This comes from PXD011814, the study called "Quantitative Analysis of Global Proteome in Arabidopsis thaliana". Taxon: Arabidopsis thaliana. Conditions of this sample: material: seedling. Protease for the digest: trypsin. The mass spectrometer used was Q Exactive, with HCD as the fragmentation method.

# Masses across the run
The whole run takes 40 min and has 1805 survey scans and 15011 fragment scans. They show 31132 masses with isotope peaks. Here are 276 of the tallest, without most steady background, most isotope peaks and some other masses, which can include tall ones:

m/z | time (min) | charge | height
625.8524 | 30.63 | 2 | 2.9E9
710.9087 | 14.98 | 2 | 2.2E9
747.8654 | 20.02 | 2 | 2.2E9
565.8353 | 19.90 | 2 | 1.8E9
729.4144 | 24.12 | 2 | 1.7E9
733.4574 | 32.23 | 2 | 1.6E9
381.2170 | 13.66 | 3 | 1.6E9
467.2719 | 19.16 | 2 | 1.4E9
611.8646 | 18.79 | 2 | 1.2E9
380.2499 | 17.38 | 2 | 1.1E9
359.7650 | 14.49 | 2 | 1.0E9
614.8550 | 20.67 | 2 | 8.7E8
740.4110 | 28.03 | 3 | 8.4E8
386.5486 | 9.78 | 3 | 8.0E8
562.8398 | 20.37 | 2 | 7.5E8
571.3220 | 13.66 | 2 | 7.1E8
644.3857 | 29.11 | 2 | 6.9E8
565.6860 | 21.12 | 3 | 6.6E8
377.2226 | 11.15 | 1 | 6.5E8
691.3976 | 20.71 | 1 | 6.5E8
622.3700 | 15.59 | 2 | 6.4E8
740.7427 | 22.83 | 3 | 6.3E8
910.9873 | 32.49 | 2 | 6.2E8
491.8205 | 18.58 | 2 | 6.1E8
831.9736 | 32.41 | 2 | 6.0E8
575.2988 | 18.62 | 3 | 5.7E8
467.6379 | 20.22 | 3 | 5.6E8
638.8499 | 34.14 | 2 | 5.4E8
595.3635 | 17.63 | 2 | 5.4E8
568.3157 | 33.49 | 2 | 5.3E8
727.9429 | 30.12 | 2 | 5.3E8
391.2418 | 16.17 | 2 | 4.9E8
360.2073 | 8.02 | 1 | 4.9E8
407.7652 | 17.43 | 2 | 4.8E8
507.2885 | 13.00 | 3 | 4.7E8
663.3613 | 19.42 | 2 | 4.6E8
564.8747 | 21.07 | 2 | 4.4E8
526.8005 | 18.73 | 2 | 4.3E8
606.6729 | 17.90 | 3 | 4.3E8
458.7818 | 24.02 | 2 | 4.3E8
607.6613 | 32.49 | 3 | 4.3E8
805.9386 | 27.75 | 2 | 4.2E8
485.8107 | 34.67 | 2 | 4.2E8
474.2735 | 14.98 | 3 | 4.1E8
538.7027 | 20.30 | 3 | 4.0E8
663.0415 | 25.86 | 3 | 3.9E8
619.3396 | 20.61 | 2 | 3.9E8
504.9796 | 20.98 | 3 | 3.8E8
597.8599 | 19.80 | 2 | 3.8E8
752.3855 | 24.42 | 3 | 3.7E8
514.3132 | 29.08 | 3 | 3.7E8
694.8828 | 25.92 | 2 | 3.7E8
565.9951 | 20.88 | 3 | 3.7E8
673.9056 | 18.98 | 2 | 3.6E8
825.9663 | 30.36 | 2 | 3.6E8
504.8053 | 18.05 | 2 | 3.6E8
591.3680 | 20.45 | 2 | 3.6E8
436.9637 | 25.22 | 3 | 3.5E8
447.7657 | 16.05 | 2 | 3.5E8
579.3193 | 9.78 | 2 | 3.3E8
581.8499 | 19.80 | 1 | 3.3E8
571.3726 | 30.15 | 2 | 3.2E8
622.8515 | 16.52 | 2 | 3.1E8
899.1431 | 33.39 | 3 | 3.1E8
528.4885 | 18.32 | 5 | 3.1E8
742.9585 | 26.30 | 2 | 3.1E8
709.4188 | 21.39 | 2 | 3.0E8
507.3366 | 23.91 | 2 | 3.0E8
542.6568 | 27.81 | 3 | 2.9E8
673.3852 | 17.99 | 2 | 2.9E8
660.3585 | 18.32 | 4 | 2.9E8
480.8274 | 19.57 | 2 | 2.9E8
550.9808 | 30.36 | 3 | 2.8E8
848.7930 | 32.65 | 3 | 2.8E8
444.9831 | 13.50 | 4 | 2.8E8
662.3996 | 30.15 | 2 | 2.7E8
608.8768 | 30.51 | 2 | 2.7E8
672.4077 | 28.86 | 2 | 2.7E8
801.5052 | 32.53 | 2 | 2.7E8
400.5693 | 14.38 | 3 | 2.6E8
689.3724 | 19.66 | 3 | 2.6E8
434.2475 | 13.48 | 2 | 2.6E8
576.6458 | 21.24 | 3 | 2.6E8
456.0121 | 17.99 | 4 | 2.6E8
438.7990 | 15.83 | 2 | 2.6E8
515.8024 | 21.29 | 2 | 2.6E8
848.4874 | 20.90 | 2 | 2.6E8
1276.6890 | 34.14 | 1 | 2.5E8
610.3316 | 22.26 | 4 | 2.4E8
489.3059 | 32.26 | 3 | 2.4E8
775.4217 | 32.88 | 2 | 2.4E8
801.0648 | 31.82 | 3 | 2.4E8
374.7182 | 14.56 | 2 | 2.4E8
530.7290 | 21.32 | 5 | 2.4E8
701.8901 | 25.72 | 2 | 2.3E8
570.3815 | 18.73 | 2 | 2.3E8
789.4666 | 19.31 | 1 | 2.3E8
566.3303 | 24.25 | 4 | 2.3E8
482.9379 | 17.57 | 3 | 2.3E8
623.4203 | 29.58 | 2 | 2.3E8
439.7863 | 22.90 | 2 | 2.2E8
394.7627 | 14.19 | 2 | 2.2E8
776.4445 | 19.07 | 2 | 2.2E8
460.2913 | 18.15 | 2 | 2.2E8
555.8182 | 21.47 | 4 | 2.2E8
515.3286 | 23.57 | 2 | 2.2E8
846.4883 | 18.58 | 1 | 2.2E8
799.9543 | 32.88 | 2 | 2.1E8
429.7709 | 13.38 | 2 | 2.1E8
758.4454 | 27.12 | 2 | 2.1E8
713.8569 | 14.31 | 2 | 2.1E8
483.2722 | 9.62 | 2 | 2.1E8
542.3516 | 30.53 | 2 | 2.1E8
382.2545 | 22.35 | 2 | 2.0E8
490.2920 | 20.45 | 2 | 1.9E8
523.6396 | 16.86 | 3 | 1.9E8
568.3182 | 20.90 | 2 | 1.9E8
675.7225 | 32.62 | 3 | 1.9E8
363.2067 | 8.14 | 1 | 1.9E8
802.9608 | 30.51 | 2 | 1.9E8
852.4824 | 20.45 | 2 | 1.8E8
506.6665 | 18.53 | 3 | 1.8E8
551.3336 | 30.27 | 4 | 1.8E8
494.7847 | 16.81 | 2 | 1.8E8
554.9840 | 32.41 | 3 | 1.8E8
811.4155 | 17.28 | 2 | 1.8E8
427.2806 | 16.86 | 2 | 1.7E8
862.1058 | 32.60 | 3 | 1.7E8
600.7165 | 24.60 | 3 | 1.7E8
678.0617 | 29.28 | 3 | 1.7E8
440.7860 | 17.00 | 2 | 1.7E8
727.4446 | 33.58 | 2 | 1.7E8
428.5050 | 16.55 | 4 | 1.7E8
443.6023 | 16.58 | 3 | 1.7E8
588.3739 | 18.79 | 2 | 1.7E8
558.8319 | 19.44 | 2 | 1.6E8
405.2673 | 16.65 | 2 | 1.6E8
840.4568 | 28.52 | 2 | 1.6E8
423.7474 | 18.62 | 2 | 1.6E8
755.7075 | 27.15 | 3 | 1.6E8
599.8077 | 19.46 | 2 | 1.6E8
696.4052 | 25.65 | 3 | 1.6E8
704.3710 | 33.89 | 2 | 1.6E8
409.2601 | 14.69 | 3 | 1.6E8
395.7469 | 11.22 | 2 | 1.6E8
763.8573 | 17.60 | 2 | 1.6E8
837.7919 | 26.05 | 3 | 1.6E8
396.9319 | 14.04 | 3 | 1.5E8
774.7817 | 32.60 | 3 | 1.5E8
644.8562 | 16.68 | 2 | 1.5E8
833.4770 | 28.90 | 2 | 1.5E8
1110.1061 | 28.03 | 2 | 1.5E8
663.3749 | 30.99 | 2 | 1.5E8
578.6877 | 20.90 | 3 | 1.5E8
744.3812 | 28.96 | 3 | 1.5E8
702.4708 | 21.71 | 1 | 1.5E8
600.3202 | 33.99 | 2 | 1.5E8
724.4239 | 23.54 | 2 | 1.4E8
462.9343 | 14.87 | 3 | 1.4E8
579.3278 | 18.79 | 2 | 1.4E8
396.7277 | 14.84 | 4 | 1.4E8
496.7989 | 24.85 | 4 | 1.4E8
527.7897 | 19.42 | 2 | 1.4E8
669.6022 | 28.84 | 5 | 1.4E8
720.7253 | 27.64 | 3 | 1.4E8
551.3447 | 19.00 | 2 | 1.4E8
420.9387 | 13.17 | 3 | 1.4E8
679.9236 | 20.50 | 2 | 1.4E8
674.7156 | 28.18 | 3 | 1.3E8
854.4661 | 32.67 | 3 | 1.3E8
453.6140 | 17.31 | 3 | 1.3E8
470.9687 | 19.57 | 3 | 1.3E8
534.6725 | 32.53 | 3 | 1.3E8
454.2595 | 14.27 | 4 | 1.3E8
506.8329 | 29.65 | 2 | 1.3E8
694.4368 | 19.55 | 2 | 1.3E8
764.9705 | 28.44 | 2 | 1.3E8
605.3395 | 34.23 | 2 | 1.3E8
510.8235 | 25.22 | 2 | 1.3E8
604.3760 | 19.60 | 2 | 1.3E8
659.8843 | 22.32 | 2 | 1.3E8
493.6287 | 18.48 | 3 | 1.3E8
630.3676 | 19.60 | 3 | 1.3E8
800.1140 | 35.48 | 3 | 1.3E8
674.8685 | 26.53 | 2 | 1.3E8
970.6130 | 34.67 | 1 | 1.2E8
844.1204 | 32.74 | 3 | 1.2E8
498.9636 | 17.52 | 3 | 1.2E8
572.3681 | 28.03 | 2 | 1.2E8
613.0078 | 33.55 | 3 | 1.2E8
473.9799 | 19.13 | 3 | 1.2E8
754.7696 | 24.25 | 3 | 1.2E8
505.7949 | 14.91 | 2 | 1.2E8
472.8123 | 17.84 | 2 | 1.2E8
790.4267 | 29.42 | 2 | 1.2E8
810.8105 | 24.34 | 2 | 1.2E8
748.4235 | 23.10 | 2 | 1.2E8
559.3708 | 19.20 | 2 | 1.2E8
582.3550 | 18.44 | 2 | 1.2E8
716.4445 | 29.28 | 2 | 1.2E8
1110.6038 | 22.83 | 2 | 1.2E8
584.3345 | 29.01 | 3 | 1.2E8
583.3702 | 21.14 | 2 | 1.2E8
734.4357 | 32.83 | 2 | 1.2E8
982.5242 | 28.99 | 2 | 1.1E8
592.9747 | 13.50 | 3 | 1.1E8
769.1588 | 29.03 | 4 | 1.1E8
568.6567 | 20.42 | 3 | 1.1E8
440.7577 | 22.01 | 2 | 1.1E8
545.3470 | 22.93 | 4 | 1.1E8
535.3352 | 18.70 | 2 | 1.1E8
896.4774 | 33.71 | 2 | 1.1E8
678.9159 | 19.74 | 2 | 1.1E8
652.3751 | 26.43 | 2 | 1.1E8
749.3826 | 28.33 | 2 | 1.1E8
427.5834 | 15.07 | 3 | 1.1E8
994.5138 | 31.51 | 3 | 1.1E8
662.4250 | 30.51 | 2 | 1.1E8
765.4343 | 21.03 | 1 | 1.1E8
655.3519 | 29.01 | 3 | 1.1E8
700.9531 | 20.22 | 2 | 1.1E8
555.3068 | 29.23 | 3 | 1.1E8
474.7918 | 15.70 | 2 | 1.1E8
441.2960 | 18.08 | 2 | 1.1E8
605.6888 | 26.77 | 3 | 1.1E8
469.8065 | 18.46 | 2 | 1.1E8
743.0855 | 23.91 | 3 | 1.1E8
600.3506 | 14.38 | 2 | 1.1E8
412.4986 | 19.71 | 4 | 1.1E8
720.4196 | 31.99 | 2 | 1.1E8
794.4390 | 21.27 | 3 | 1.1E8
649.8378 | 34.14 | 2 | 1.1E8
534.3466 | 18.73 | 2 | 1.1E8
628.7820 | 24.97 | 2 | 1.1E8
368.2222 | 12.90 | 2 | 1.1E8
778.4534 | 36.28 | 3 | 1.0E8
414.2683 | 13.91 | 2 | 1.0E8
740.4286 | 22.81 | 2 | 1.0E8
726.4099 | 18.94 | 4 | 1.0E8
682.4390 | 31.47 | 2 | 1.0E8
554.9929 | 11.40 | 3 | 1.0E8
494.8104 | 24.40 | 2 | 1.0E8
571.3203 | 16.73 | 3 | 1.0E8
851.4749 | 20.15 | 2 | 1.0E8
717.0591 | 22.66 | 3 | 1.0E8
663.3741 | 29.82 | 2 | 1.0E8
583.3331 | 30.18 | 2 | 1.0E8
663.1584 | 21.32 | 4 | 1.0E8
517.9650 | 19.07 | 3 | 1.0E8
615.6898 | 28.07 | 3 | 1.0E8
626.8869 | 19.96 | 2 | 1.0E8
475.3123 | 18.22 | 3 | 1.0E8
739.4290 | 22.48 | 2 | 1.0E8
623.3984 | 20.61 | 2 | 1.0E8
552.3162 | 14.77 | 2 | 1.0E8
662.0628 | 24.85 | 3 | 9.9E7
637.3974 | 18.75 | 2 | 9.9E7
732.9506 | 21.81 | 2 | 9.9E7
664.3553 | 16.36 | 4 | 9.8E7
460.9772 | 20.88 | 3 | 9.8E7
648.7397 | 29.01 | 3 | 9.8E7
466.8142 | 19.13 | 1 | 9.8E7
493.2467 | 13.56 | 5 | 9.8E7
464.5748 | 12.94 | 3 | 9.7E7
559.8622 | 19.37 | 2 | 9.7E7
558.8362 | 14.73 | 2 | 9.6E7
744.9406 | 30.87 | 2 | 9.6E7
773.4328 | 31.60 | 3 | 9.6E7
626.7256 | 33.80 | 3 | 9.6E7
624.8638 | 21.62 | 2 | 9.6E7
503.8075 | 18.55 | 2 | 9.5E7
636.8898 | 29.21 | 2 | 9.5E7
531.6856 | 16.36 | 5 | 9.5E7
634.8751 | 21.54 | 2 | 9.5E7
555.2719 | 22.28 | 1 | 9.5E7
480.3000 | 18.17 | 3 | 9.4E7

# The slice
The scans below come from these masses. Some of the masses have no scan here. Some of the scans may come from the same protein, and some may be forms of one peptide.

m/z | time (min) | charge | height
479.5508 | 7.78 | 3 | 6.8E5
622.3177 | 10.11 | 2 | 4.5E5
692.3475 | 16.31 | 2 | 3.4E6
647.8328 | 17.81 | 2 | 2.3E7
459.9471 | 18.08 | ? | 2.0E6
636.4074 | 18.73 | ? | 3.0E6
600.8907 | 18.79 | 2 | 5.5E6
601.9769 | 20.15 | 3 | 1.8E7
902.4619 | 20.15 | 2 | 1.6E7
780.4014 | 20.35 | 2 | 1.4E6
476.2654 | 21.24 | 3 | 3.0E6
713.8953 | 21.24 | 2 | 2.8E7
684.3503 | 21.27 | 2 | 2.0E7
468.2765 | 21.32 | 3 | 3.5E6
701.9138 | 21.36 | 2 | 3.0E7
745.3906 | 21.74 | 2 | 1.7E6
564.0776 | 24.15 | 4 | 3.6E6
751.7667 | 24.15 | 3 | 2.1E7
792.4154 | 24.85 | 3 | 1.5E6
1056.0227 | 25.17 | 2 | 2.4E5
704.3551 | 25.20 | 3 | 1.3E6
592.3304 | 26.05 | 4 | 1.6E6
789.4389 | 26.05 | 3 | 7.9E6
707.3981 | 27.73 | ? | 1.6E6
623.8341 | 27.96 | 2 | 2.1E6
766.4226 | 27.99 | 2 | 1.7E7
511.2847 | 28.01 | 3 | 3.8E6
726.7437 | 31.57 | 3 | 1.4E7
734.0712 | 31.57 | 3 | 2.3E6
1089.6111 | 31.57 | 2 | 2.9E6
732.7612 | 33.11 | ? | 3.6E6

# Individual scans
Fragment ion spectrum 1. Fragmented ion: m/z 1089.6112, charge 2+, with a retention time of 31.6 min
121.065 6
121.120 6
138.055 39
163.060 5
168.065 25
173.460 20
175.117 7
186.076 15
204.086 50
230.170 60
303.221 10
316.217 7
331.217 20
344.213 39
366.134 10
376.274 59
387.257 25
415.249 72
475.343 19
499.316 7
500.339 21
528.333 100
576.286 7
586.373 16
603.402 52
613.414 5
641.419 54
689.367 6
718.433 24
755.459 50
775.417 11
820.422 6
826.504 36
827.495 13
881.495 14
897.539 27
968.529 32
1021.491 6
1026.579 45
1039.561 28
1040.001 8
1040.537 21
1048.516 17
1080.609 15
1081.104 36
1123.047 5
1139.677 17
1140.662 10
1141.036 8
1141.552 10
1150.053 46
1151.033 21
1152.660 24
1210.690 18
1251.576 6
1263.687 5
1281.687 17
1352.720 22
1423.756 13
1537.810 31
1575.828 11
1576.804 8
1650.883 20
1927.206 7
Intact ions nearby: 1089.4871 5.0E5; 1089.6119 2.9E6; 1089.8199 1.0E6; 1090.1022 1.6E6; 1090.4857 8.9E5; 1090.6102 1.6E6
Best match: (tmt)-NAIINAAELASYDQVK(tmt) (near certain)
What each peak is: 376.274: y1; 475.343: y2; 603.402: y3; 718.433: y4; 881.495: y5; 968.529: y6; 1039.561: y7; 1152.660: y8; 1281.687: y9; 1352.720: y10; 1423.756: y11; 1537.810: y12; 1650.883: y13; 344.213: b1; 415.249: b2; 528.333: b3; 641.419: b4; 755.459: b5; 826.504: b6; 897.539: b7; 1026.579: b8; 1139.677: b9; 1210.690: b10; 1575.828: b13; 586.373: y3-NH3; 1263.687: y9-H2O; 316.217: a1; 387.257: a2; 500.339: a3; 1080.609: prec-H2O++; 1081.104: prec-NH3++; 230.170: intact tag

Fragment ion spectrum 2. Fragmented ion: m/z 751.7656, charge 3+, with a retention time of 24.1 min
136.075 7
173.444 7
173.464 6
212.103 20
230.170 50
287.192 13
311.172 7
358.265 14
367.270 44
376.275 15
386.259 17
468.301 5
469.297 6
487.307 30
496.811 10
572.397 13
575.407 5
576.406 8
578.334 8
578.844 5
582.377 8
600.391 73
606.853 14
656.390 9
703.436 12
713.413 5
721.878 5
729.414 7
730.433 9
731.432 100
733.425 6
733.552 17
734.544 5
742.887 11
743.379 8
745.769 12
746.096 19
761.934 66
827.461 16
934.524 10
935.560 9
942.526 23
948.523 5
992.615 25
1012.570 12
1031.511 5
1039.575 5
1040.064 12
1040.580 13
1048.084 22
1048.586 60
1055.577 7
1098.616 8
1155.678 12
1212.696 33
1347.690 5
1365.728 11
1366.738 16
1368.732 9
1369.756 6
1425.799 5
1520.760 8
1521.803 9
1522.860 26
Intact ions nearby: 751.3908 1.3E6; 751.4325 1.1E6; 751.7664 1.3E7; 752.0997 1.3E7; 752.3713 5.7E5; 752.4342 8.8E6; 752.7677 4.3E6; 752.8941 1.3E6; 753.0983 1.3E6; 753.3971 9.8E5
Best match: (tmt)-GVTLMPNVGYGSDK(tmt)K(tmt) (near certain)
What each peak is: 376.275: y1; 367.270: y2++; 468.301: y4++; 992.615: y5; 496.811: y5++; 1155.678: y6; 1212.696: y7; 606.853: y7++; 656.390: y8++; 1425.799: y9; 713.413: y9++; 1522.860: y10; 761.934: y10++; 827.461: y11++; 934.524: y13++; 287.192: b1; 386.259: b2; 487.307: b3; 600.391: b4; 731.432: b5; 942.526: b7; 1098.616: b9; 1520.760: b13; 469.297: b3-H2O; 582.377: b4-H2O; 358.265: a2; 572.397: a4; 703.436: a5; 745.769: prec-H2O+++; 746.096: prec-NH3+++; 212.103: internal-PN; 311.172: internal-PNV; 136.075: Y immonium; 230.170: intact tag

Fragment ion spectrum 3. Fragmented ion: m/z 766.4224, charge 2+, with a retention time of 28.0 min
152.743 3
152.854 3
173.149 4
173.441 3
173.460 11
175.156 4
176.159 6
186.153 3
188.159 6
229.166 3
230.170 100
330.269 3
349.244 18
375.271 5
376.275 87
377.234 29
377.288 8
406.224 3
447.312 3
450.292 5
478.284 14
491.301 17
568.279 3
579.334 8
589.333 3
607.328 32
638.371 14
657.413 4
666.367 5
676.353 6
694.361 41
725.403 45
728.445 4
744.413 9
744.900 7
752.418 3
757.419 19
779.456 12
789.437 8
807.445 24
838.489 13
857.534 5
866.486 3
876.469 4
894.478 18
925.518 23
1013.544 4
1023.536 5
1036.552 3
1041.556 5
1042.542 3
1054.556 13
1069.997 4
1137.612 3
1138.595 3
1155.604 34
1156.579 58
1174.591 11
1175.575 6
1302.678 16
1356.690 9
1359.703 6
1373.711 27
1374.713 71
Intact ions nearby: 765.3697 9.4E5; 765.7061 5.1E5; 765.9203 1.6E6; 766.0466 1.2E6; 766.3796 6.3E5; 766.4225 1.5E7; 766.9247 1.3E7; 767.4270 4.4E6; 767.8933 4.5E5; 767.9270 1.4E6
Best match: (tmt)-FTESISFDK(tmt) (near certain)
What each peak is: 376.275: y1; 491.301: y2; 638.371: y3; 725.403: y4; 838.489: y5; 925.518: y6; 1054.556: y7; 1155.604: y8; 377.234: b1; 478.284: b2; 607.328: b3; 694.361: b4; 807.445: b5; 894.478: b6; 1041.556: b7; 1156.579: b8; 1036.552: y7-H2O; 676.353: b4-H2O; 789.437: b5-H2O; 876.469: b6-H2O; 1023.536: b7-H2O; 349.244: a1; 450.292: a2; 579.334: a3; 666.367: a4; 866.486: a6; 1013.544: a7; 757.419: prec-H2O++; 230.170: intact tag

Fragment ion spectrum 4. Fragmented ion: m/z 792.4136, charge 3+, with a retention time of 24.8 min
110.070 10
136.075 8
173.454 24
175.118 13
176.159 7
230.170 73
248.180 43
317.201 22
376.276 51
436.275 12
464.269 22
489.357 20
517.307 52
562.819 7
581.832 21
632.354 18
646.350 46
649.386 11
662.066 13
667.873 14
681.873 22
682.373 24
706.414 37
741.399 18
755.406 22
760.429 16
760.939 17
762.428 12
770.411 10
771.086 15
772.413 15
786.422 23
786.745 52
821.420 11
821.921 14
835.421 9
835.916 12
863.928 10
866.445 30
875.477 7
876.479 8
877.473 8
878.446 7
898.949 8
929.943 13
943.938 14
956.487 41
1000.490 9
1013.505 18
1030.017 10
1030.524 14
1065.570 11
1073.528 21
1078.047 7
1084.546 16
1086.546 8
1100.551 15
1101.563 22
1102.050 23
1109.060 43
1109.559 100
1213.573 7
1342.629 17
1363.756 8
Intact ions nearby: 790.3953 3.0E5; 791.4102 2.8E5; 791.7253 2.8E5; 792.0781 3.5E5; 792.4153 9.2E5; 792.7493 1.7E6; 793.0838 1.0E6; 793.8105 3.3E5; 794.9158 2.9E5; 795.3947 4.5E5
Best match: (tmt)-SFPK(tmt)DEEAFC(cam)GC(cam)LK(tmt) (near certain)
What each peak is: 376.276: y1; 489.357: y2; 649.386: y3; 706.414: y4; 866.445: y5; 1013.505: y6; 1084.546: y7; 1213.573: y8; 1342.629: y9; 956.487: y12++; 1030.017: y13++; 317.201: b1; 464.269: b2; 517.307: b5++; 581.832: b6++; 646.350: b7++; 681.873: b8++; 755.406: b9++; 835.421: b10++; 863.928: b11++; 943.938: b12++; 1000.490: b13++; 632.354: y3-NH3; 898.949: y11-H2O++; 436.275: a2; 786.422: prec-H2O+++; 786.745: prec-NH3+++; 230.170: intact tag; 682.373: b8++ isotope; 835.916: b10++ isotope; 1030.524: y13++ isotope

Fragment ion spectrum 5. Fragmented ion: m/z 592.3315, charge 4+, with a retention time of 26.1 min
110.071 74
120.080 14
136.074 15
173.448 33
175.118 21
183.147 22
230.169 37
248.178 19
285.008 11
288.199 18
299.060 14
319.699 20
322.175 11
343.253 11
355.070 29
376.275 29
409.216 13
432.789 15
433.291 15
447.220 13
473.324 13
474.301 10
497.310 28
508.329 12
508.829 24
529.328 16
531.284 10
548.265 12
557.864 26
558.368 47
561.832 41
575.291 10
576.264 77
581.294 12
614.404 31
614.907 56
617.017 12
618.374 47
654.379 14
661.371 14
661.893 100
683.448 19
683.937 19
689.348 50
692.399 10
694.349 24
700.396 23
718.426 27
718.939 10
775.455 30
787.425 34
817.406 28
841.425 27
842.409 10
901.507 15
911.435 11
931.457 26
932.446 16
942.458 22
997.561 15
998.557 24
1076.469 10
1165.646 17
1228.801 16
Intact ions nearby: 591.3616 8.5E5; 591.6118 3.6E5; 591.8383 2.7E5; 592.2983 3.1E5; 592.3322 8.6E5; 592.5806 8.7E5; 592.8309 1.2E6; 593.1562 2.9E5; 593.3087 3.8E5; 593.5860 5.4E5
Best match: (tmt)-GC(cam)ELQNLSLEEMK(tmt)K(tmt) (near certain)
What each peak is: 376.275: y1; 432.789: y3++; 497.310: y4++; 561.832: y5++; 618.374: y6++; 661.893: y7++; 718.426: y8++; 775.455: y9++; 447.220: b2; 576.264: b3; 689.348: b4; 817.406: b5; 931.457: b6; 548.265: a3; 230.169: intact tag; 433.291: y3++ isotope
Probable second peptide in the scan: (tmt)-K(tmt)LDVTVLHPLSPEVISR, charge 4, m/z 591.11; its peaks: 175.118: y1; 474.301: y4; 700.396: y6; 787.425: y7; 997.561: y9

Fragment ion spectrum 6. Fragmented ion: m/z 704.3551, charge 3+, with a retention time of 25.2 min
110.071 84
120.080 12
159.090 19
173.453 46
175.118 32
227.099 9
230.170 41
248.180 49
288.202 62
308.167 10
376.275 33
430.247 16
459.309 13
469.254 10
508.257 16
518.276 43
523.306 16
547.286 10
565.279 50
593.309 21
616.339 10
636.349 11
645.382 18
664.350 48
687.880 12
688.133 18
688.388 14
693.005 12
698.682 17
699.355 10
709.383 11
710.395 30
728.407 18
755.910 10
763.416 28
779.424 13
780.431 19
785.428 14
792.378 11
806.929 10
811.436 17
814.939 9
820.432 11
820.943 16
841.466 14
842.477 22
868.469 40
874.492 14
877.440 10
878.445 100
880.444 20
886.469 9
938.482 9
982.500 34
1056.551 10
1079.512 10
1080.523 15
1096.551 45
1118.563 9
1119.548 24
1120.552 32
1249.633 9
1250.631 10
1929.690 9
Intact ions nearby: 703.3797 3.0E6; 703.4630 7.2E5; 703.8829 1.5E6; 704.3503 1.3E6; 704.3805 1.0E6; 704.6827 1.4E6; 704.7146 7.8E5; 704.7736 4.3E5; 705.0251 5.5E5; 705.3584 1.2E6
Best match: (tmt)-AEYAVDHNNGTGALFFR (near certain)
What each peak is: 175.118: y1; 469.254: y3; 710.395: y6; 811.436: y7; 868.469: y8; 982.500: y9; 1096.551: y10; 430.247: b2; 593.309: b3; 664.350: b4; 763.416: b5; 878.445: b6; 508.257: b7++; 565.279: b8++; 636.349: y5-NH3; 1079.512: y10-NH3; 698.682: prec-NH3+++; 110.071: H immonium; 120.080: F immonium; 230.170: intact tag

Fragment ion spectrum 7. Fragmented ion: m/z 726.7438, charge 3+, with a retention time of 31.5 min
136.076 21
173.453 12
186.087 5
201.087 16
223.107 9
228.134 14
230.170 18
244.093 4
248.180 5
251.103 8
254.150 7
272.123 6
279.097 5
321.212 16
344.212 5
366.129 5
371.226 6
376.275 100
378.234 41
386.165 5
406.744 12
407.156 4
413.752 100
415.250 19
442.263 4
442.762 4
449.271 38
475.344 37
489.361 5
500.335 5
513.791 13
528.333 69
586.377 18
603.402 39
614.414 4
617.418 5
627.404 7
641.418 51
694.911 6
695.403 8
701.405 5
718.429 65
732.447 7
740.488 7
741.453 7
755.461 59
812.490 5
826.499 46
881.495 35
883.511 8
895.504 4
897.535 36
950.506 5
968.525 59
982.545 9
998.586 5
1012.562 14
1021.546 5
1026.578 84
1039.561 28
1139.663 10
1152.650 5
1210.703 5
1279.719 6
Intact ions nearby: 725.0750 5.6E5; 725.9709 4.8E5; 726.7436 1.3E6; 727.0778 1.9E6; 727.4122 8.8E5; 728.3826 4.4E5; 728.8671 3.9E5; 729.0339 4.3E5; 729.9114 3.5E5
The same neutral mass as scan 1, at another charge and at about the same time. Recurring here: scan 1's y1, y2, y3, y4, y5, y6, y7 and y8.
Best match: (tmt)-NAIINAAELASYDQVK(tmt) (near certain)
What each peak is: 376.275: y1; 475.344: y2; 603.402: y3; 718.429: y4; 881.495: y5; 968.525: y6; 1039.561: y7; 1152.650: y8; 344.212: b1; 415.250: b2; 528.333: b3; 641.418: b4; 755.461: b5; 826.499: b6; 897.535: b7; 1026.578: b8; 1139.663: b9; 1210.703: b10; 586.377: y3-NH3; 701.405: y4-NH3; 950.506: y6-H2O; 1021.546: y7-H2O; 1279.719: b11-H2O; 500.335: a3; 998.586: a8; 186.087: internal-NA; 201.087: internal-AE; 223.107: internal-SY-CO; 228.134: internal-IN; 244.093: internal-DQ; 251.103: internal-SY; 272.123: internal-AAE; 279.097: internal-YD; 366.129: internal-SYD; 386.165: internal-NAAE; 407.156: internal-YDQ; 136.076: Y immonium; 230.170: intact tag

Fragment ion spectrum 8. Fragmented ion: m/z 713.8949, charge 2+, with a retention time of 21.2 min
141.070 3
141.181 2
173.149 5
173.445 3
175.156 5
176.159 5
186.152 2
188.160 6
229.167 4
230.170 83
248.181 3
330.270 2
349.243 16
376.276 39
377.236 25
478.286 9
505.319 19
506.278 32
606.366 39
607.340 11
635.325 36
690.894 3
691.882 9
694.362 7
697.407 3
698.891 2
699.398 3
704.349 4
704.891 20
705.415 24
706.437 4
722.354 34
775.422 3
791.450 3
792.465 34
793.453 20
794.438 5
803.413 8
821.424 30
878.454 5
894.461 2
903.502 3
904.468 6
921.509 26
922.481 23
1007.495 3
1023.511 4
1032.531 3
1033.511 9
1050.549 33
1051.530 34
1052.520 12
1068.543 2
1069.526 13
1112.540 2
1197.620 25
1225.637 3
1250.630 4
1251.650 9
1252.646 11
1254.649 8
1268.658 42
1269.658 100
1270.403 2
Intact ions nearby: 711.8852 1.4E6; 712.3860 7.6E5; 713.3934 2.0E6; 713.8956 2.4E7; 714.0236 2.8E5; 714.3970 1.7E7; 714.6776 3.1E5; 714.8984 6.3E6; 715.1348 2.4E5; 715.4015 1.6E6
Best match: (tmt)-FEESVTEK(tmt) (near certain)
What each peak is: 376.276: y1; 505.319: y2; 606.366: y3; 792.465: y5; 921.509: y6; 1050.549: y7; 377.236: b1; 506.278: b2; 635.325: b3; 722.354: b4; 821.424: b5; 922.481: b6; 903.502: y6-H2O; 1032.531: y7-H2O; 704.349: b4-H2O; 803.413: b5-H2O; 904.468: b6-H2O; 1033.511: b7-H2O; 349.243: a1; 478.286: a2; 694.362: a4; 704.891: prec-H2O++; 230.170: intact tag

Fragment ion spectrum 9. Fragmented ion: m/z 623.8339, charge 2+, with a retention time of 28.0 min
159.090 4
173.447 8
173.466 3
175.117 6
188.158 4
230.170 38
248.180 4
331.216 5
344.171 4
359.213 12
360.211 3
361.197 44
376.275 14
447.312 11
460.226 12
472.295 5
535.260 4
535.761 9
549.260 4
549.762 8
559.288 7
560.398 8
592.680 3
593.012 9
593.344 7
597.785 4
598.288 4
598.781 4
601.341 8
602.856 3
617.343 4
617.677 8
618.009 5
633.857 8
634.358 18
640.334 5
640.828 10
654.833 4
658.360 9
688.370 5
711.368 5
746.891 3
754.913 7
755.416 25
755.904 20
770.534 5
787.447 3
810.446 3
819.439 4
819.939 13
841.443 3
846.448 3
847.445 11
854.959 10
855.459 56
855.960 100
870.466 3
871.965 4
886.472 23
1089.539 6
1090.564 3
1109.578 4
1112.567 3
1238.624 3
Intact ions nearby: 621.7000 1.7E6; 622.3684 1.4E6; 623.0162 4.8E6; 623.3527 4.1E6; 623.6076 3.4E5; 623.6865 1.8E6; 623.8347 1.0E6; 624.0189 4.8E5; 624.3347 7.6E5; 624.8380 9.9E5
Best match: (tmt)-DDVVLDWR (near certain)
What each peak is: 175.117: y1; 361.197: y2; 688.370: y5; 787.447: y6; 460.226: b2; 559.288: b3; 658.360: b4; 886.472: b6; 344.171: y2-NH3; 159.090: W immonium; 230.170: intact tag

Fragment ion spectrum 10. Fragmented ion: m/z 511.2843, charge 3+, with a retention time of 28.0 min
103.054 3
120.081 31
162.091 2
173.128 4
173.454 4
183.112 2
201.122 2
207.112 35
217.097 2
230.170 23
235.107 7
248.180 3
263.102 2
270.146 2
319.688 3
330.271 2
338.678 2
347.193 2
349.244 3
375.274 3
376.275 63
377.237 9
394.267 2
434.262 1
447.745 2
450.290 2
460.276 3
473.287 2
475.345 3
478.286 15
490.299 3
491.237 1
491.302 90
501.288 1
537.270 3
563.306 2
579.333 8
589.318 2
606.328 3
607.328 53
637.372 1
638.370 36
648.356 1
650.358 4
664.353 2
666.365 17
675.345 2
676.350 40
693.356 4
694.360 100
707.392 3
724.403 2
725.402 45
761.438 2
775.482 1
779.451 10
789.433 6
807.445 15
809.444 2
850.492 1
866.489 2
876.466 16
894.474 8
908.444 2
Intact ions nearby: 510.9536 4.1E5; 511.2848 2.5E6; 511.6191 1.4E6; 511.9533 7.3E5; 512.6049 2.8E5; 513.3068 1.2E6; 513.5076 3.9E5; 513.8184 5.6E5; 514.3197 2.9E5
The same neutral mass as scan 3, at another charge and at about the same time. The peaks in common include that scan's b3, b4, b5, b6, y1, y2, y3 and y4.
Best match: (tmt)-FTESISFDK(tmt) (near certain)
What each peak is: 376.275: y1; 491.302: y2; 638.370: y3; 319.688: y3++; 725.402: y4; 377.237: b1; 478.286: b2; 607.328: b3; 694.360: b4; 807.445: b5; 894.474: b6; 473.287: y2-H2O; 707.392: y4-H2O; 460.276: b2-H2O; 589.318: b3-H2O; 676.350: b4-H2O; 789.433: b5-H2O; 876.466: b6-H2O; 349.244: a1; 450.290: a2; 579.333: a3; 666.365: a4; 779.451: a5; 173.128: internal-SI-CO; 183.112: internal-SI-H2O; 201.122: internal-SI; 207.112: internal-SF-CO; 217.097: internal-SF-H2O; 235.107: internal-SF; 263.102: internal-FD; 120.081: F immonium; 230.170: intact tag

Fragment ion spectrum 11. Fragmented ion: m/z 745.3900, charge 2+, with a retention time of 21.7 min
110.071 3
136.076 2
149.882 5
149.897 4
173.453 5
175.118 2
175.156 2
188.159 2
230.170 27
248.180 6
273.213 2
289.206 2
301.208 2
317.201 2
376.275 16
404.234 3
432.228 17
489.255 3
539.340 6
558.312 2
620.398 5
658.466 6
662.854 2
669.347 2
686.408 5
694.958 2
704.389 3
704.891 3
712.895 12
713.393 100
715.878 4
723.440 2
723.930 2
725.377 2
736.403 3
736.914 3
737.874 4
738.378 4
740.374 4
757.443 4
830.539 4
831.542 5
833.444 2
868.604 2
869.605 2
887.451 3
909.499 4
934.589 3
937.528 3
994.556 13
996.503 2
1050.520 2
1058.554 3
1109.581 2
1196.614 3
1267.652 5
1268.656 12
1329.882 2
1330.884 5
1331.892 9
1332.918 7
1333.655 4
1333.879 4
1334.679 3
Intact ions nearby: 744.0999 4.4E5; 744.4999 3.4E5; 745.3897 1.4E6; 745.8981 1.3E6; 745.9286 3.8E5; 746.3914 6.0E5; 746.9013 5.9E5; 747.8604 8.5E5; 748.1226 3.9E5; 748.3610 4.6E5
Best match: (tmt)-SDGPM(ox)AFYK(tmt) (near certain)
What each peak is: 376.275: y1; 539.340: y2; 686.408: y3; 757.443: y4; 1058.554: y7; 317.201: b1; 432.228: b2; 489.255: b3; 887.451: y5-NH3; 937.528: y6-CH4SO; 994.556: y7-CH4SO; 1109.581: y8-CH4SO; 740.374: b6-CH4SO; 289.206: a1; 404.234: a2; 713.393: prec-CH4SO++; 136.076: Y immonium; 230.170: intact tag

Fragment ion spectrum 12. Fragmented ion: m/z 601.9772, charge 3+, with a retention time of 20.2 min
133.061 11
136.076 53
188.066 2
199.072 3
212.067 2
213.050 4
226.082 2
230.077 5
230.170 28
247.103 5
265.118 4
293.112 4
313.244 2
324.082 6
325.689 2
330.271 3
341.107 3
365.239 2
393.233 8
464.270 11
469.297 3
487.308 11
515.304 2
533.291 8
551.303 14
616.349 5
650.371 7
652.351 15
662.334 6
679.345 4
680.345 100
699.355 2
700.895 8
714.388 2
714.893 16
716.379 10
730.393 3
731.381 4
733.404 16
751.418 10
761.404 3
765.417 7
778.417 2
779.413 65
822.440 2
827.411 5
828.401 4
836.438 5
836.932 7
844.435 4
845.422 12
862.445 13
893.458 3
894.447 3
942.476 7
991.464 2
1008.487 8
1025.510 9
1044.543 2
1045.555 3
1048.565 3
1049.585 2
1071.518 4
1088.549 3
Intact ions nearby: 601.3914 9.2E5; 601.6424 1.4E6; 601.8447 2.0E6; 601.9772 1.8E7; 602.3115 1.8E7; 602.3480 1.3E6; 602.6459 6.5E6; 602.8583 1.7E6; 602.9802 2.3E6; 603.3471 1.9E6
Best match: (tmt)-YASEVYEK(tmt)ENN (near certain)
What each peak is: 133.061: y1; 247.103: y2; 733.404: y4; 862.445: y5; 1025.510: y6; 393.233: b1; 464.270: b2; 551.303: b3; 680.345: b4; 779.413: b5; 942.476: b6; 1071.518: b7; 714.893: b8++; 836.438: b10++; 230.077: y2-NH3; 716.379: y4-NH3; 844.435: y5-H2O; 845.422: y5-NH3; 1008.487: y6-NH3; 533.291: b3-H2O; 662.334: b4-H2O; 761.404: b5-H2O; 365.239: a1; 652.351: a4; 751.418: a5; 265.118: internal-YE-CO; 293.112: internal-YE; 469.297: internal-EK(tmt)-H2O; 487.308: internal-EK(tmt); 616.349: internal-EK(tmt)E; 650.371: internal-YEK(tmt); 730.393: internal-EK(tmt)EN; 136.076: Y immonium; 230.170: intact tag; 836.932: b10++ isotope

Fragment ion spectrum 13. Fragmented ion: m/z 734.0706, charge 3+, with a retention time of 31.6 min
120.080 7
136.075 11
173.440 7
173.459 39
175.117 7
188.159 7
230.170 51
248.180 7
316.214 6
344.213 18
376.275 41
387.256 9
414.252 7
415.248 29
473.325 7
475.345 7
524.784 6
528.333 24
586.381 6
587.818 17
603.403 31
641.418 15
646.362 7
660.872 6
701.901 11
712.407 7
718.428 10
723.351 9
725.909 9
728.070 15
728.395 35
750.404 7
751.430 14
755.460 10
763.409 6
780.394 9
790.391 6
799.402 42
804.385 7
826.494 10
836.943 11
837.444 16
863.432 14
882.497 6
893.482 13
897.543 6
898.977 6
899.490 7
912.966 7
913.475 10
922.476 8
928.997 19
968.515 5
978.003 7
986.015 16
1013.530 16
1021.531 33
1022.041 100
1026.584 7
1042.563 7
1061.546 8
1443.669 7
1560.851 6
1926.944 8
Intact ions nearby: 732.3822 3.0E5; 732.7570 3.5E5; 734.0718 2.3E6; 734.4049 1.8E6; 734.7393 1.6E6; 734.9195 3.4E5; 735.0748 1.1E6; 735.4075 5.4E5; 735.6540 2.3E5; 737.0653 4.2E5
Best match: no reliable match

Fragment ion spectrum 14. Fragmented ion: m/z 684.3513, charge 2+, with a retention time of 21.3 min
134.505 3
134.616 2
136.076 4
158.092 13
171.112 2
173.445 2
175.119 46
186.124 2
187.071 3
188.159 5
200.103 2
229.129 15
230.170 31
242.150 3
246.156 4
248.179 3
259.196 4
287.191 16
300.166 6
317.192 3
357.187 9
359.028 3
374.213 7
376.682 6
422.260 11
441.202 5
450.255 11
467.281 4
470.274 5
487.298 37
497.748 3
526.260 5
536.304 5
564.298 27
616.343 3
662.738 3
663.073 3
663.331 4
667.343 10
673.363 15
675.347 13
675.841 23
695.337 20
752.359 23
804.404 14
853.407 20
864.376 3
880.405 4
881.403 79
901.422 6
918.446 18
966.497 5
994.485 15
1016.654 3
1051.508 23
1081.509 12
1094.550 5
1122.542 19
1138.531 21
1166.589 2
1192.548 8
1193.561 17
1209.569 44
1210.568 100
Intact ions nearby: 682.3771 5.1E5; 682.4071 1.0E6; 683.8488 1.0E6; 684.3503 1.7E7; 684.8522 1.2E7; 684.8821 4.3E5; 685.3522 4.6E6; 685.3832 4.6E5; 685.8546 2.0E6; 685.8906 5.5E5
Best match: (tmt)-GYNMGELGAAR (near certain)
What each peak is: 175.119: y1; 246.156: y2; 317.192: y3; 374.213: y4; 487.298: y5; 616.343: y6; 673.363: y7; 804.404: y8; 918.446: y9; 1081.509: y10; 287.191: b1; 450.255: b2; 564.298: b3; 695.337: b4; 752.359: b5; 881.403: b6; 994.485: b7; 1051.508: b8; 1122.542: b9; 158.092: y1-NH3; 229.129: y2-NH3; 300.166: y3-NH3; 357.187: y4-NH3; 470.274: y5-NH3; 901.422: y9-NH3; 864.376: b6-NH3; 259.196: a1; 422.260: a2; 536.304: a3; 667.343: a4; 853.407: a6; 966.497: a7; 1094.550: a9; 675.347: prec-H2O++; 675.841: prec-NH3++; 171.112: internal-LG; 187.071: internal-GE; 200.103: internal-GAA; 242.150: internal-LGA; 136.076: Y immonium; 230.170: intact tag

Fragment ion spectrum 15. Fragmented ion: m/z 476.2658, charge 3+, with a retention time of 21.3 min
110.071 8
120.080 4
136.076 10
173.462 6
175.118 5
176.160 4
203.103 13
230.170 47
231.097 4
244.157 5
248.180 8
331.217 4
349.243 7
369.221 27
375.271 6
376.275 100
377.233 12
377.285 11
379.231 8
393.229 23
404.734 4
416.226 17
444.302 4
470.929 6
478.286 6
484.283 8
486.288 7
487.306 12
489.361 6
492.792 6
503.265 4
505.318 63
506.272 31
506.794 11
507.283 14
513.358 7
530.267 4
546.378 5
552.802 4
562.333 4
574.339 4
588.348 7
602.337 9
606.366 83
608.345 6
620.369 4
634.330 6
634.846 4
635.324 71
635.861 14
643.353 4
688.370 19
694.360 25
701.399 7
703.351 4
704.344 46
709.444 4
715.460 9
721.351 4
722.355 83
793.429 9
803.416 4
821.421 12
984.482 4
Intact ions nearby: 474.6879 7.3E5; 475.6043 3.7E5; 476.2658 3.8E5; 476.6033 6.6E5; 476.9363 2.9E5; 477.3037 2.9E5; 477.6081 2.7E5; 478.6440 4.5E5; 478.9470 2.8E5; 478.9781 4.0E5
Same neutral mass as scan 8, at another charge and at about the same time. Shared peaks include scan 8's b3, b4, b5, y1, y2 and y3.
Best match: (tmt)-FEESVTEK(tmt) (near certain)
What each peak is: 376.275: y1; 505.318: y2; 606.366: y3; 635.324: b3; 722.355: b4; 821.421: b5; 487.306: y2-H2O; 244.157: y2-H2O++; 704.344: b4-H2O; 803.416: b5-H2O; 349.243: a1; 478.286: a2; 694.360: a4; 793.429: a5; 203.103: internal-TE-CO; 231.097: internal-TE; 120.080: F immonium; 230.170: intact tag

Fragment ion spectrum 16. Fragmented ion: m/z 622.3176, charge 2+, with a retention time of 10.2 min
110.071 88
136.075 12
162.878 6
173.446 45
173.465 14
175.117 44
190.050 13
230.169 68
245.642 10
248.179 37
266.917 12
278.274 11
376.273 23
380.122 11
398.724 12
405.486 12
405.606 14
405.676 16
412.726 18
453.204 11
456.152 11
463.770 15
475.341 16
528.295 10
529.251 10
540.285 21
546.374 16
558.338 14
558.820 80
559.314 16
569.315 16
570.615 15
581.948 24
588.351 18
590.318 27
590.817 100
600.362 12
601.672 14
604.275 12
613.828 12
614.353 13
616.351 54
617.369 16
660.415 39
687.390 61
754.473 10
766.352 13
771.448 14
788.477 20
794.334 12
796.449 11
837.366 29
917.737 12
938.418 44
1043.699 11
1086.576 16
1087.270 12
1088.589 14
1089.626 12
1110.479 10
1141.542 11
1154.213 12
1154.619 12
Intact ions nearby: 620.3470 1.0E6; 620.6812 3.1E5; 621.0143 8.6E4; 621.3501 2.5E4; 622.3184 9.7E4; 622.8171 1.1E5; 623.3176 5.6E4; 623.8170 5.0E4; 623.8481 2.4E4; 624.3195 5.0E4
Best match: (ac)-M(ox)EHQNAVK(tmt) (near certain)
What each peak is: 376.273: y1; 475.341: y2; 546.374: y3; 660.415: y4; 788.477: y5; 190.050: b1; 456.152: b3; 771.448: y5-NH3; 590.318: prec-CH4SO++; 110.071: H immonium; 230.169: intact tag

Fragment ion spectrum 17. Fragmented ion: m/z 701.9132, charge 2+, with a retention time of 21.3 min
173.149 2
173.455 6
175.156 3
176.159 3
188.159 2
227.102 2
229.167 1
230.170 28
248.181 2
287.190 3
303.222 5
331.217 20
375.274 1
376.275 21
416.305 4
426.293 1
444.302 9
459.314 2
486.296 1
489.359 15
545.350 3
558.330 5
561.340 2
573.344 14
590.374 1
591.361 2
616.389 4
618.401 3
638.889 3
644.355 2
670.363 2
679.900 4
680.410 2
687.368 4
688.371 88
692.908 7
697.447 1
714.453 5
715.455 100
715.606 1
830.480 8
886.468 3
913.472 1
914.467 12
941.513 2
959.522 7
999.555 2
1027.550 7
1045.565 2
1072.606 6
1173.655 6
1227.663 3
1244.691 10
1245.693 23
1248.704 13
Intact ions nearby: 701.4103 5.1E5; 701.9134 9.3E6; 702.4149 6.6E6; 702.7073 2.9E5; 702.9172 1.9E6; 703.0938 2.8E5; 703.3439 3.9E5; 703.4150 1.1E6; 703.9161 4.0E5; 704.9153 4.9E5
Best match: (tmt)-TIEDPEIK(tmt) (near certain)
What each peak is: 376.275: y1; 489.359: y2; 618.401: y3; 715.455: y4; 830.480: y5; 959.522: y6; 1072.606: y7; 331.217: b1; 444.302: b2; 573.344: b3; 688.371: b4; 914.467: b6; 1027.550: b7; 697.447: y4-H2O; 941.513: y6-H2O; 426.293: b2-H2O; 670.363: b4-H2O; 303.222: a1; 416.305: a2; 545.350: a3; 886.468: a6; 999.555: a7; 692.908: prec-H2O++; 227.102: internal-PE; 230.170: intact tag

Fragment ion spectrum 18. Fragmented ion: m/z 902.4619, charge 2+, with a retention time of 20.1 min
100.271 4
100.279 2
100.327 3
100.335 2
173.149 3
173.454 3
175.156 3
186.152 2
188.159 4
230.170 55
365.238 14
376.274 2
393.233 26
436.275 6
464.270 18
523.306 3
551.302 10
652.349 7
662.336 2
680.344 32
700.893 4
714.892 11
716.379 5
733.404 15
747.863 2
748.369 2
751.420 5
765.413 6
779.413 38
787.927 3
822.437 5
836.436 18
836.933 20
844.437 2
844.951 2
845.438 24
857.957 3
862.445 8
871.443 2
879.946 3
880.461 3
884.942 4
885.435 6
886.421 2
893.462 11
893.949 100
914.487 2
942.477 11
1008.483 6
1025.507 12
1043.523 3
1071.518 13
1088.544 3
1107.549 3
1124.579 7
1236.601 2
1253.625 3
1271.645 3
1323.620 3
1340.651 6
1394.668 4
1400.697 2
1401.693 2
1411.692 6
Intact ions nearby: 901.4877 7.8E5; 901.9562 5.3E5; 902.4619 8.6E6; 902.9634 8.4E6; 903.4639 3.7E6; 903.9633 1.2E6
The same neutral mass as scan 12, in a different charge state and at about the same time. Recurring here: scan 12's b5, b6, b7, b8++, b10++, y4, y5 and y6.
Best match: (tmt)-YASEVYEK(tmt)ENN (near certain)
What each peak is: 733.404: y4; 862.445: y5; 1025.507: y6; 1124.579: y7; 1253.625: y8; 1340.651: y9; 1411.692: y10; 393.233: b1; 464.270: b2; 551.302: b3; 680.344: b4; 779.413: b5; 942.477: b6; 1071.518: b7; 714.892: b8++; 836.436: b10++; 716.379: y4-NH3; 844.437: y5-H2O; 1008.483: y6-NH3; 1107.549: y7-NH3; 1236.601: y8-NH3; 1323.620: y9-NH3; 1394.668: y10-NH3; 662.336: b4-H2O; 365.238: a1; 436.275: a2; 523.306: a3; 652.349: a4; 751.420: a5; 914.487: a6; 1043.523: a7; 893.462: prec-H2O++; 893.949: prec-NH3++; 230.170: intact tag; 836.933: b10++ isotope

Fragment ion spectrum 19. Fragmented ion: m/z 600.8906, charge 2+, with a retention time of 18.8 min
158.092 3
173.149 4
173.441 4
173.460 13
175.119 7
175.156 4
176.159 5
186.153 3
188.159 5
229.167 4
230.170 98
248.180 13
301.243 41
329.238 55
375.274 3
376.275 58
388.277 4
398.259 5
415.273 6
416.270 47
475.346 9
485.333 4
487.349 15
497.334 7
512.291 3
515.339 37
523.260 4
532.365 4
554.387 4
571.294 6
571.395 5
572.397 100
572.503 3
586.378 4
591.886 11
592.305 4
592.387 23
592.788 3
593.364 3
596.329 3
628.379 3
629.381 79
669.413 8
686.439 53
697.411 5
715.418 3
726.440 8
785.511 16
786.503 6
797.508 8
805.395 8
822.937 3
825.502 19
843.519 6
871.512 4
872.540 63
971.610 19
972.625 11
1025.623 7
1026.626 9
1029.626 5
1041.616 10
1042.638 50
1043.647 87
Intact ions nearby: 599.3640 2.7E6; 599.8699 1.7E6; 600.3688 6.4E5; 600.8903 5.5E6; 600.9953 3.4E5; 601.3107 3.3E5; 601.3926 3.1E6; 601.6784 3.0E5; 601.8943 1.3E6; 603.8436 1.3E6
Best match: (tmt)-VSVNPVK(tmt) (near certain)
What each peak is: 376.275: y1; 475.346: y2; 572.397: y3; 686.439: y4; 785.511: y5; 872.540: y6; 329.238: b1; 416.270: b2; 515.339: b3; 629.381: b4; 726.440: b5; 825.502: b6; 554.387: y3-H2O; 669.413: y4-NH3; 398.259: b2-H2O; 301.243: a1; 388.277: a2; 797.508: a6; 591.886: prec-H2O++; 230.170: intact tag

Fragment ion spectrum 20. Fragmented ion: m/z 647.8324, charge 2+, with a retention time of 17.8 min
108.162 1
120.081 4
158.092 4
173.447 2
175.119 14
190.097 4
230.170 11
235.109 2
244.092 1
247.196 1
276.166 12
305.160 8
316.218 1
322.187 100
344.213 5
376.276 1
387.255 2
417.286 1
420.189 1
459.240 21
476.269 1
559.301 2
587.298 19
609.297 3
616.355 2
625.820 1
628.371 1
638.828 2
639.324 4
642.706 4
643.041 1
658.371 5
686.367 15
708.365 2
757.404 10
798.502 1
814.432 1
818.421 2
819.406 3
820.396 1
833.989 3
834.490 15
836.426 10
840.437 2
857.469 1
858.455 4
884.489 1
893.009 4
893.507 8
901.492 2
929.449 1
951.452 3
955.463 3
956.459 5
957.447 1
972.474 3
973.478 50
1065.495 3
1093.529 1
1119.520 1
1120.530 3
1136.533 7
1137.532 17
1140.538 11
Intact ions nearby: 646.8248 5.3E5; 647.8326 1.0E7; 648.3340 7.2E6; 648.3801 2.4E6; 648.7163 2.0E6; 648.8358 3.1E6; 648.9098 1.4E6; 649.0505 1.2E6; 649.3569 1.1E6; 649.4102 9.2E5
Best match: (tmt)-NDQVATDFR (near certain)
What each peak is: 175.119: y1; 322.187: y2; 609.297: y5; 708.365: y6; 836.426: y7; 951.452: y8; 344.213: b1; 459.240: b2; 587.298: b3; 686.367: b4; 757.404: b5; 858.455: b6; 973.478: b7; 158.092: y1-NH3; 305.160: y2-NH3; 420.189: y3-NH3; 818.421: y7-H2O; 819.406: y7-NH3; 840.437: b6-H2O; 955.463: b7-H2O; 956.459: b7-NH3; 316.218: a1; 559.301: a3; 658.371: a4; 638.828: prec-H2O++; 639.324: prec-NH3++; 244.092: internal-DQ; 120.081: F immonium; 230.170: intact tag

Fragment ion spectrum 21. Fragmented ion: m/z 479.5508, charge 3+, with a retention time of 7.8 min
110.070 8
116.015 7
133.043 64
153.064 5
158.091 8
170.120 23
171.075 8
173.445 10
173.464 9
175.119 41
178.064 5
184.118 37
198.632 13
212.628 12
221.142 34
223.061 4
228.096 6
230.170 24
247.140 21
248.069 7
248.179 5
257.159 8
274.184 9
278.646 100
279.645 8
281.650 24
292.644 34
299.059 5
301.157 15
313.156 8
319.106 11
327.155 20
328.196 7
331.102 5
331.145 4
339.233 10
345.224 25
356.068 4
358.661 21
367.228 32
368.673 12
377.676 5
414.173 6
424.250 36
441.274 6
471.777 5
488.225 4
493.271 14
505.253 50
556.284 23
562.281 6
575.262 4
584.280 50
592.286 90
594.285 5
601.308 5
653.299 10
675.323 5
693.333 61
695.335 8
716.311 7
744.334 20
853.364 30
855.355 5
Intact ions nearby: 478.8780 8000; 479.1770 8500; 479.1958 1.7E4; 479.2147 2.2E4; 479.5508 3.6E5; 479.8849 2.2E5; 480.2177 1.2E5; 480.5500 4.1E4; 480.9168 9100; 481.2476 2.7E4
Best match: (tmt)-HGC(cam)C(cam)TSC(cam)AVR (near certain)
What each peak is: 175.119: y1; 274.184: y2; 345.224: y3; 505.253: y4; 592.286: y5; 693.333: y6; 853.364: y7; 367.228: b1; 184.118: b1++; 424.250: b2; 212.628: b2++; 584.280: b3; 292.644: b3++; 158.091: y1-NH3; 257.159: y2-NH3; 328.196: y3-NH3; 488.225: y4-NH3; 575.262: y5-NH3; 675.323: y6-H2O; 414.173: b5-H2O++; 339.233: a1; 556.284: a3; 248.069: internal-SC(cam); 319.106: internal-SC(cam)A; 331.145: internal-C(cam)AV; 110.070: H immonium; 133.043: C(cam) immonium; 230.170: intact tag

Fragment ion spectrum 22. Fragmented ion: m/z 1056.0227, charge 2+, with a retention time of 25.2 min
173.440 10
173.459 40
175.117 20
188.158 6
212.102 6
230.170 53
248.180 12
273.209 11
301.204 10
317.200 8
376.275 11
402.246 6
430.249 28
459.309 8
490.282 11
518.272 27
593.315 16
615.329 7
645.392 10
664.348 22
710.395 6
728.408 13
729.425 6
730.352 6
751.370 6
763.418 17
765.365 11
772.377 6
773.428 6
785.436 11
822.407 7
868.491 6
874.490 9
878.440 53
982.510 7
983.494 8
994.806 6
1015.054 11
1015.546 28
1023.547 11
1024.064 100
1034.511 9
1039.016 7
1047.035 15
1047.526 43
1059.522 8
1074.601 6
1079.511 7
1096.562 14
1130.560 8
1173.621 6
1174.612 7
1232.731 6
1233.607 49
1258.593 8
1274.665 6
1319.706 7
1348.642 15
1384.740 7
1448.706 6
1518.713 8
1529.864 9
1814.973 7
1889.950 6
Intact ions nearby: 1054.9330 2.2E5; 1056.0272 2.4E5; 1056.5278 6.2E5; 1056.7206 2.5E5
Same neutral mass as scan 6, in a different charge state and at about the same time. Shared peaks include scan 6's b3, b4, b5, b6, y1, y6, y9 and y10.
Best match: (tmt)-AEYAVDHNNGTGALFFR (very likely)
What each peak is: 175.117: y1; 710.395: y6; 982.510: y9; 1096.562: y10; 1233.607: y11; 1348.642: y12; 301.204: b1; 430.249: b2; 593.315: b3; 664.348: b4; 763.418: b5; 878.440: b6; 765.365: b13++; 1079.511: y10-NH3; 751.370: y14-NH3++; 273.209: a1; 1047.035: prec-H2O++; 1047.526: prec-NH3++; 230.170: intact tag

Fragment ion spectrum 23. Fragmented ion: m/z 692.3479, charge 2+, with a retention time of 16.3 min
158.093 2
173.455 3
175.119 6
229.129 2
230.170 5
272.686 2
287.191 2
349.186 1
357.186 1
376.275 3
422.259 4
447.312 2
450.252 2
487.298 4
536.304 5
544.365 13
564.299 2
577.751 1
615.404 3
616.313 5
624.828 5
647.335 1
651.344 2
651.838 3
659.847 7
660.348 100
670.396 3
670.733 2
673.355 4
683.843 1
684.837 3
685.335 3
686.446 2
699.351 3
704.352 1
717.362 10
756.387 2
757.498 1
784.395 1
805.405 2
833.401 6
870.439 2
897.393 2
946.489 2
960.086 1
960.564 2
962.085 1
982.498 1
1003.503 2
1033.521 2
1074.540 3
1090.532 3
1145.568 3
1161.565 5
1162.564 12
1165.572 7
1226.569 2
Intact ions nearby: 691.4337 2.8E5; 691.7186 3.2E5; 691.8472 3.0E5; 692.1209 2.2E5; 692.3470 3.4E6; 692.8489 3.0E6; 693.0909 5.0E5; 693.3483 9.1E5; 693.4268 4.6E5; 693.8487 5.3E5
Against scan 14, the neutral mass is about 15.99 Da heavier. Shared peaks include scan 14's b1, b2, b3, y1, y5 and y7. Shifted by that mass: that scan's b6 to 897.393.
Best match: (tmt)-GYNM(ox)GELGAAR (very likely)
What each peak is: 175.119: y1; 487.298: y5; 673.355: y7; 287.191: b1; 450.252: b2; 564.299: b3; 897.393: b6; 158.093: y1-NH3; 229.129: y2-NH3; 357.186: y4-NH3; 870.439: y9-CH4SO; 647.335: b4-CH4SO; 704.352: b5-CH4SO; 833.401: b6-CH4SO; 1003.503: b8-CH4SO; 1074.540: b9-CH4SO; 422.259: a2; 536.304: a3; 660.348: prec-CH4SO++; 683.843: prec-NH3++; 230.170: intact tag

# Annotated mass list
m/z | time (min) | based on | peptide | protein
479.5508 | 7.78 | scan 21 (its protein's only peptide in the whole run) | (tmt)-HGC(cam)C(cam)TSC(cam)AVR | FDC2 (rests on one peptide)
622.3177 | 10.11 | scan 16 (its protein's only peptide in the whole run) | (ac)-M(ox)EHQNAVK(tmt) | MOS14 (rests on one peptide)
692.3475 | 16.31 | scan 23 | (tmt)-GYNM(ox)GELGAAR | TOC75-3
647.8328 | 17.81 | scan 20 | (tmt)-NDQVATDFR | At5g10920
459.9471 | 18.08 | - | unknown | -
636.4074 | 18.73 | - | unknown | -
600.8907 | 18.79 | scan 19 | (tmt)-VSVNPVK(tmt) | CTPA2
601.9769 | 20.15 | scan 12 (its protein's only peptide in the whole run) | (tmt)-YASEVYEK(tmt)ENN | MSD1 (rests on one peptide)
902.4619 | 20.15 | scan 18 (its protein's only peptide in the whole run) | (tmt)-YASEVYEK(tmt)ENN | MSD1 (rests on one peptide)
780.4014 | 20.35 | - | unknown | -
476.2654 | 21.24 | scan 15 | (tmt)-FEESVTEK(tmt) | At5g10920
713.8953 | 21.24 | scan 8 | (tmt)-FEESVTEK(tmt) | At5g10920
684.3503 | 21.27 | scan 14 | (tmt)-GYNMGELGAAR | TOC75-3
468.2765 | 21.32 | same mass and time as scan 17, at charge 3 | (tmt)-TIEDPEIK(tmt) | EBP1
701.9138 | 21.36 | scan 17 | (tmt)-TIEDPEIK(tmt) | EBP1
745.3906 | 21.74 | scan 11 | (tmt)-SDGPM(ox)AFYK(tmt) | PUMP1
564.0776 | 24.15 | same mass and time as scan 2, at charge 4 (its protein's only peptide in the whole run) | (tmt)-GVTLMPNVGYGSDK(tmt)K(tmt) | RPL32B (or a close relative) (rests on one peptide)
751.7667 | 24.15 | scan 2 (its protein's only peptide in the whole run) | (tmt)-GVTLMPNVGYGSDK(tmt)K(tmt) | RPL32B (or a close relative) (rests on one peptide)
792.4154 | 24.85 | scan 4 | (tmt)-SFPK(tmt)DEEAFC(cam)GC(cam)LK(tmt) | CTPA2
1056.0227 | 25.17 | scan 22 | (tmt)-AEYAVDHNNGTGALFFR | TOC75-3
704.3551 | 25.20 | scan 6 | (tmt)-AEYAVDHNNGTGALFFR | TOC75-3
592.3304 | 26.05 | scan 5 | (tmt)-GC(cam)ELQNLSLEEMK(tmt)K(tmt) | At5g10920
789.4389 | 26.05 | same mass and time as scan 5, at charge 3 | (tmt)-GC(cam)ELQNLSLEEMK(tmt)K(tmt) | At5g10920
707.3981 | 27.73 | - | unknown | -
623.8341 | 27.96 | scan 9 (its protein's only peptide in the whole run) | (tmt)-DDVVLDWR | 2-oxoglutarate (2OG) and Fe(II)-dependent oxygenase superfamily protein (F4JLS2) (rests on one peptide)
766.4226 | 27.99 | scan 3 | (tmt)-FTESISFDK(tmt) | At5g10920
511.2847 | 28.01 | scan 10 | (tmt)-FTESISFDK(tmt) | At5g10920
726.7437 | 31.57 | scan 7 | (tmt)-NAIINAAELASYDQVK(tmt) | PUMP1
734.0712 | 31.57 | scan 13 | unknown | -
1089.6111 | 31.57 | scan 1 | (tmt)-NAIINAAELASYDQVK(tmt) | PUMP1
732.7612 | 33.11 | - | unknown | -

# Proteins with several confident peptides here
- Scans 1, 7 and 11: 2 peptides of Mitochondrial uncoupling protein 1 (PUMP1, O81845). These scans cover residues 186-201 and 262-270 of its 306 residues.
- Scans 3, 5, 8, 10, 15 and 20: 4 peptides of Argininosuccinate lyase, chloroplastic (At5g10920, Q9LEU8). These scans cover residues 65-72, 76-84, 166-174 and 455-468 of its 517 residues.
- Scans 4 and 19: 2 peptides of Carboxyl-terminal-processing peptidase 2, chloroplastic (CTPA2, O23614). These scans cover residues 299-305 and 486-499 of its 515 residues.
- Scans 6, 14, 22 and 23: 2 peptides of Protein TOC75-3, chloroplastic (TOC75-3, Q9STE8). These scans cover residues 725-735 and 797-813 of its 818 residues.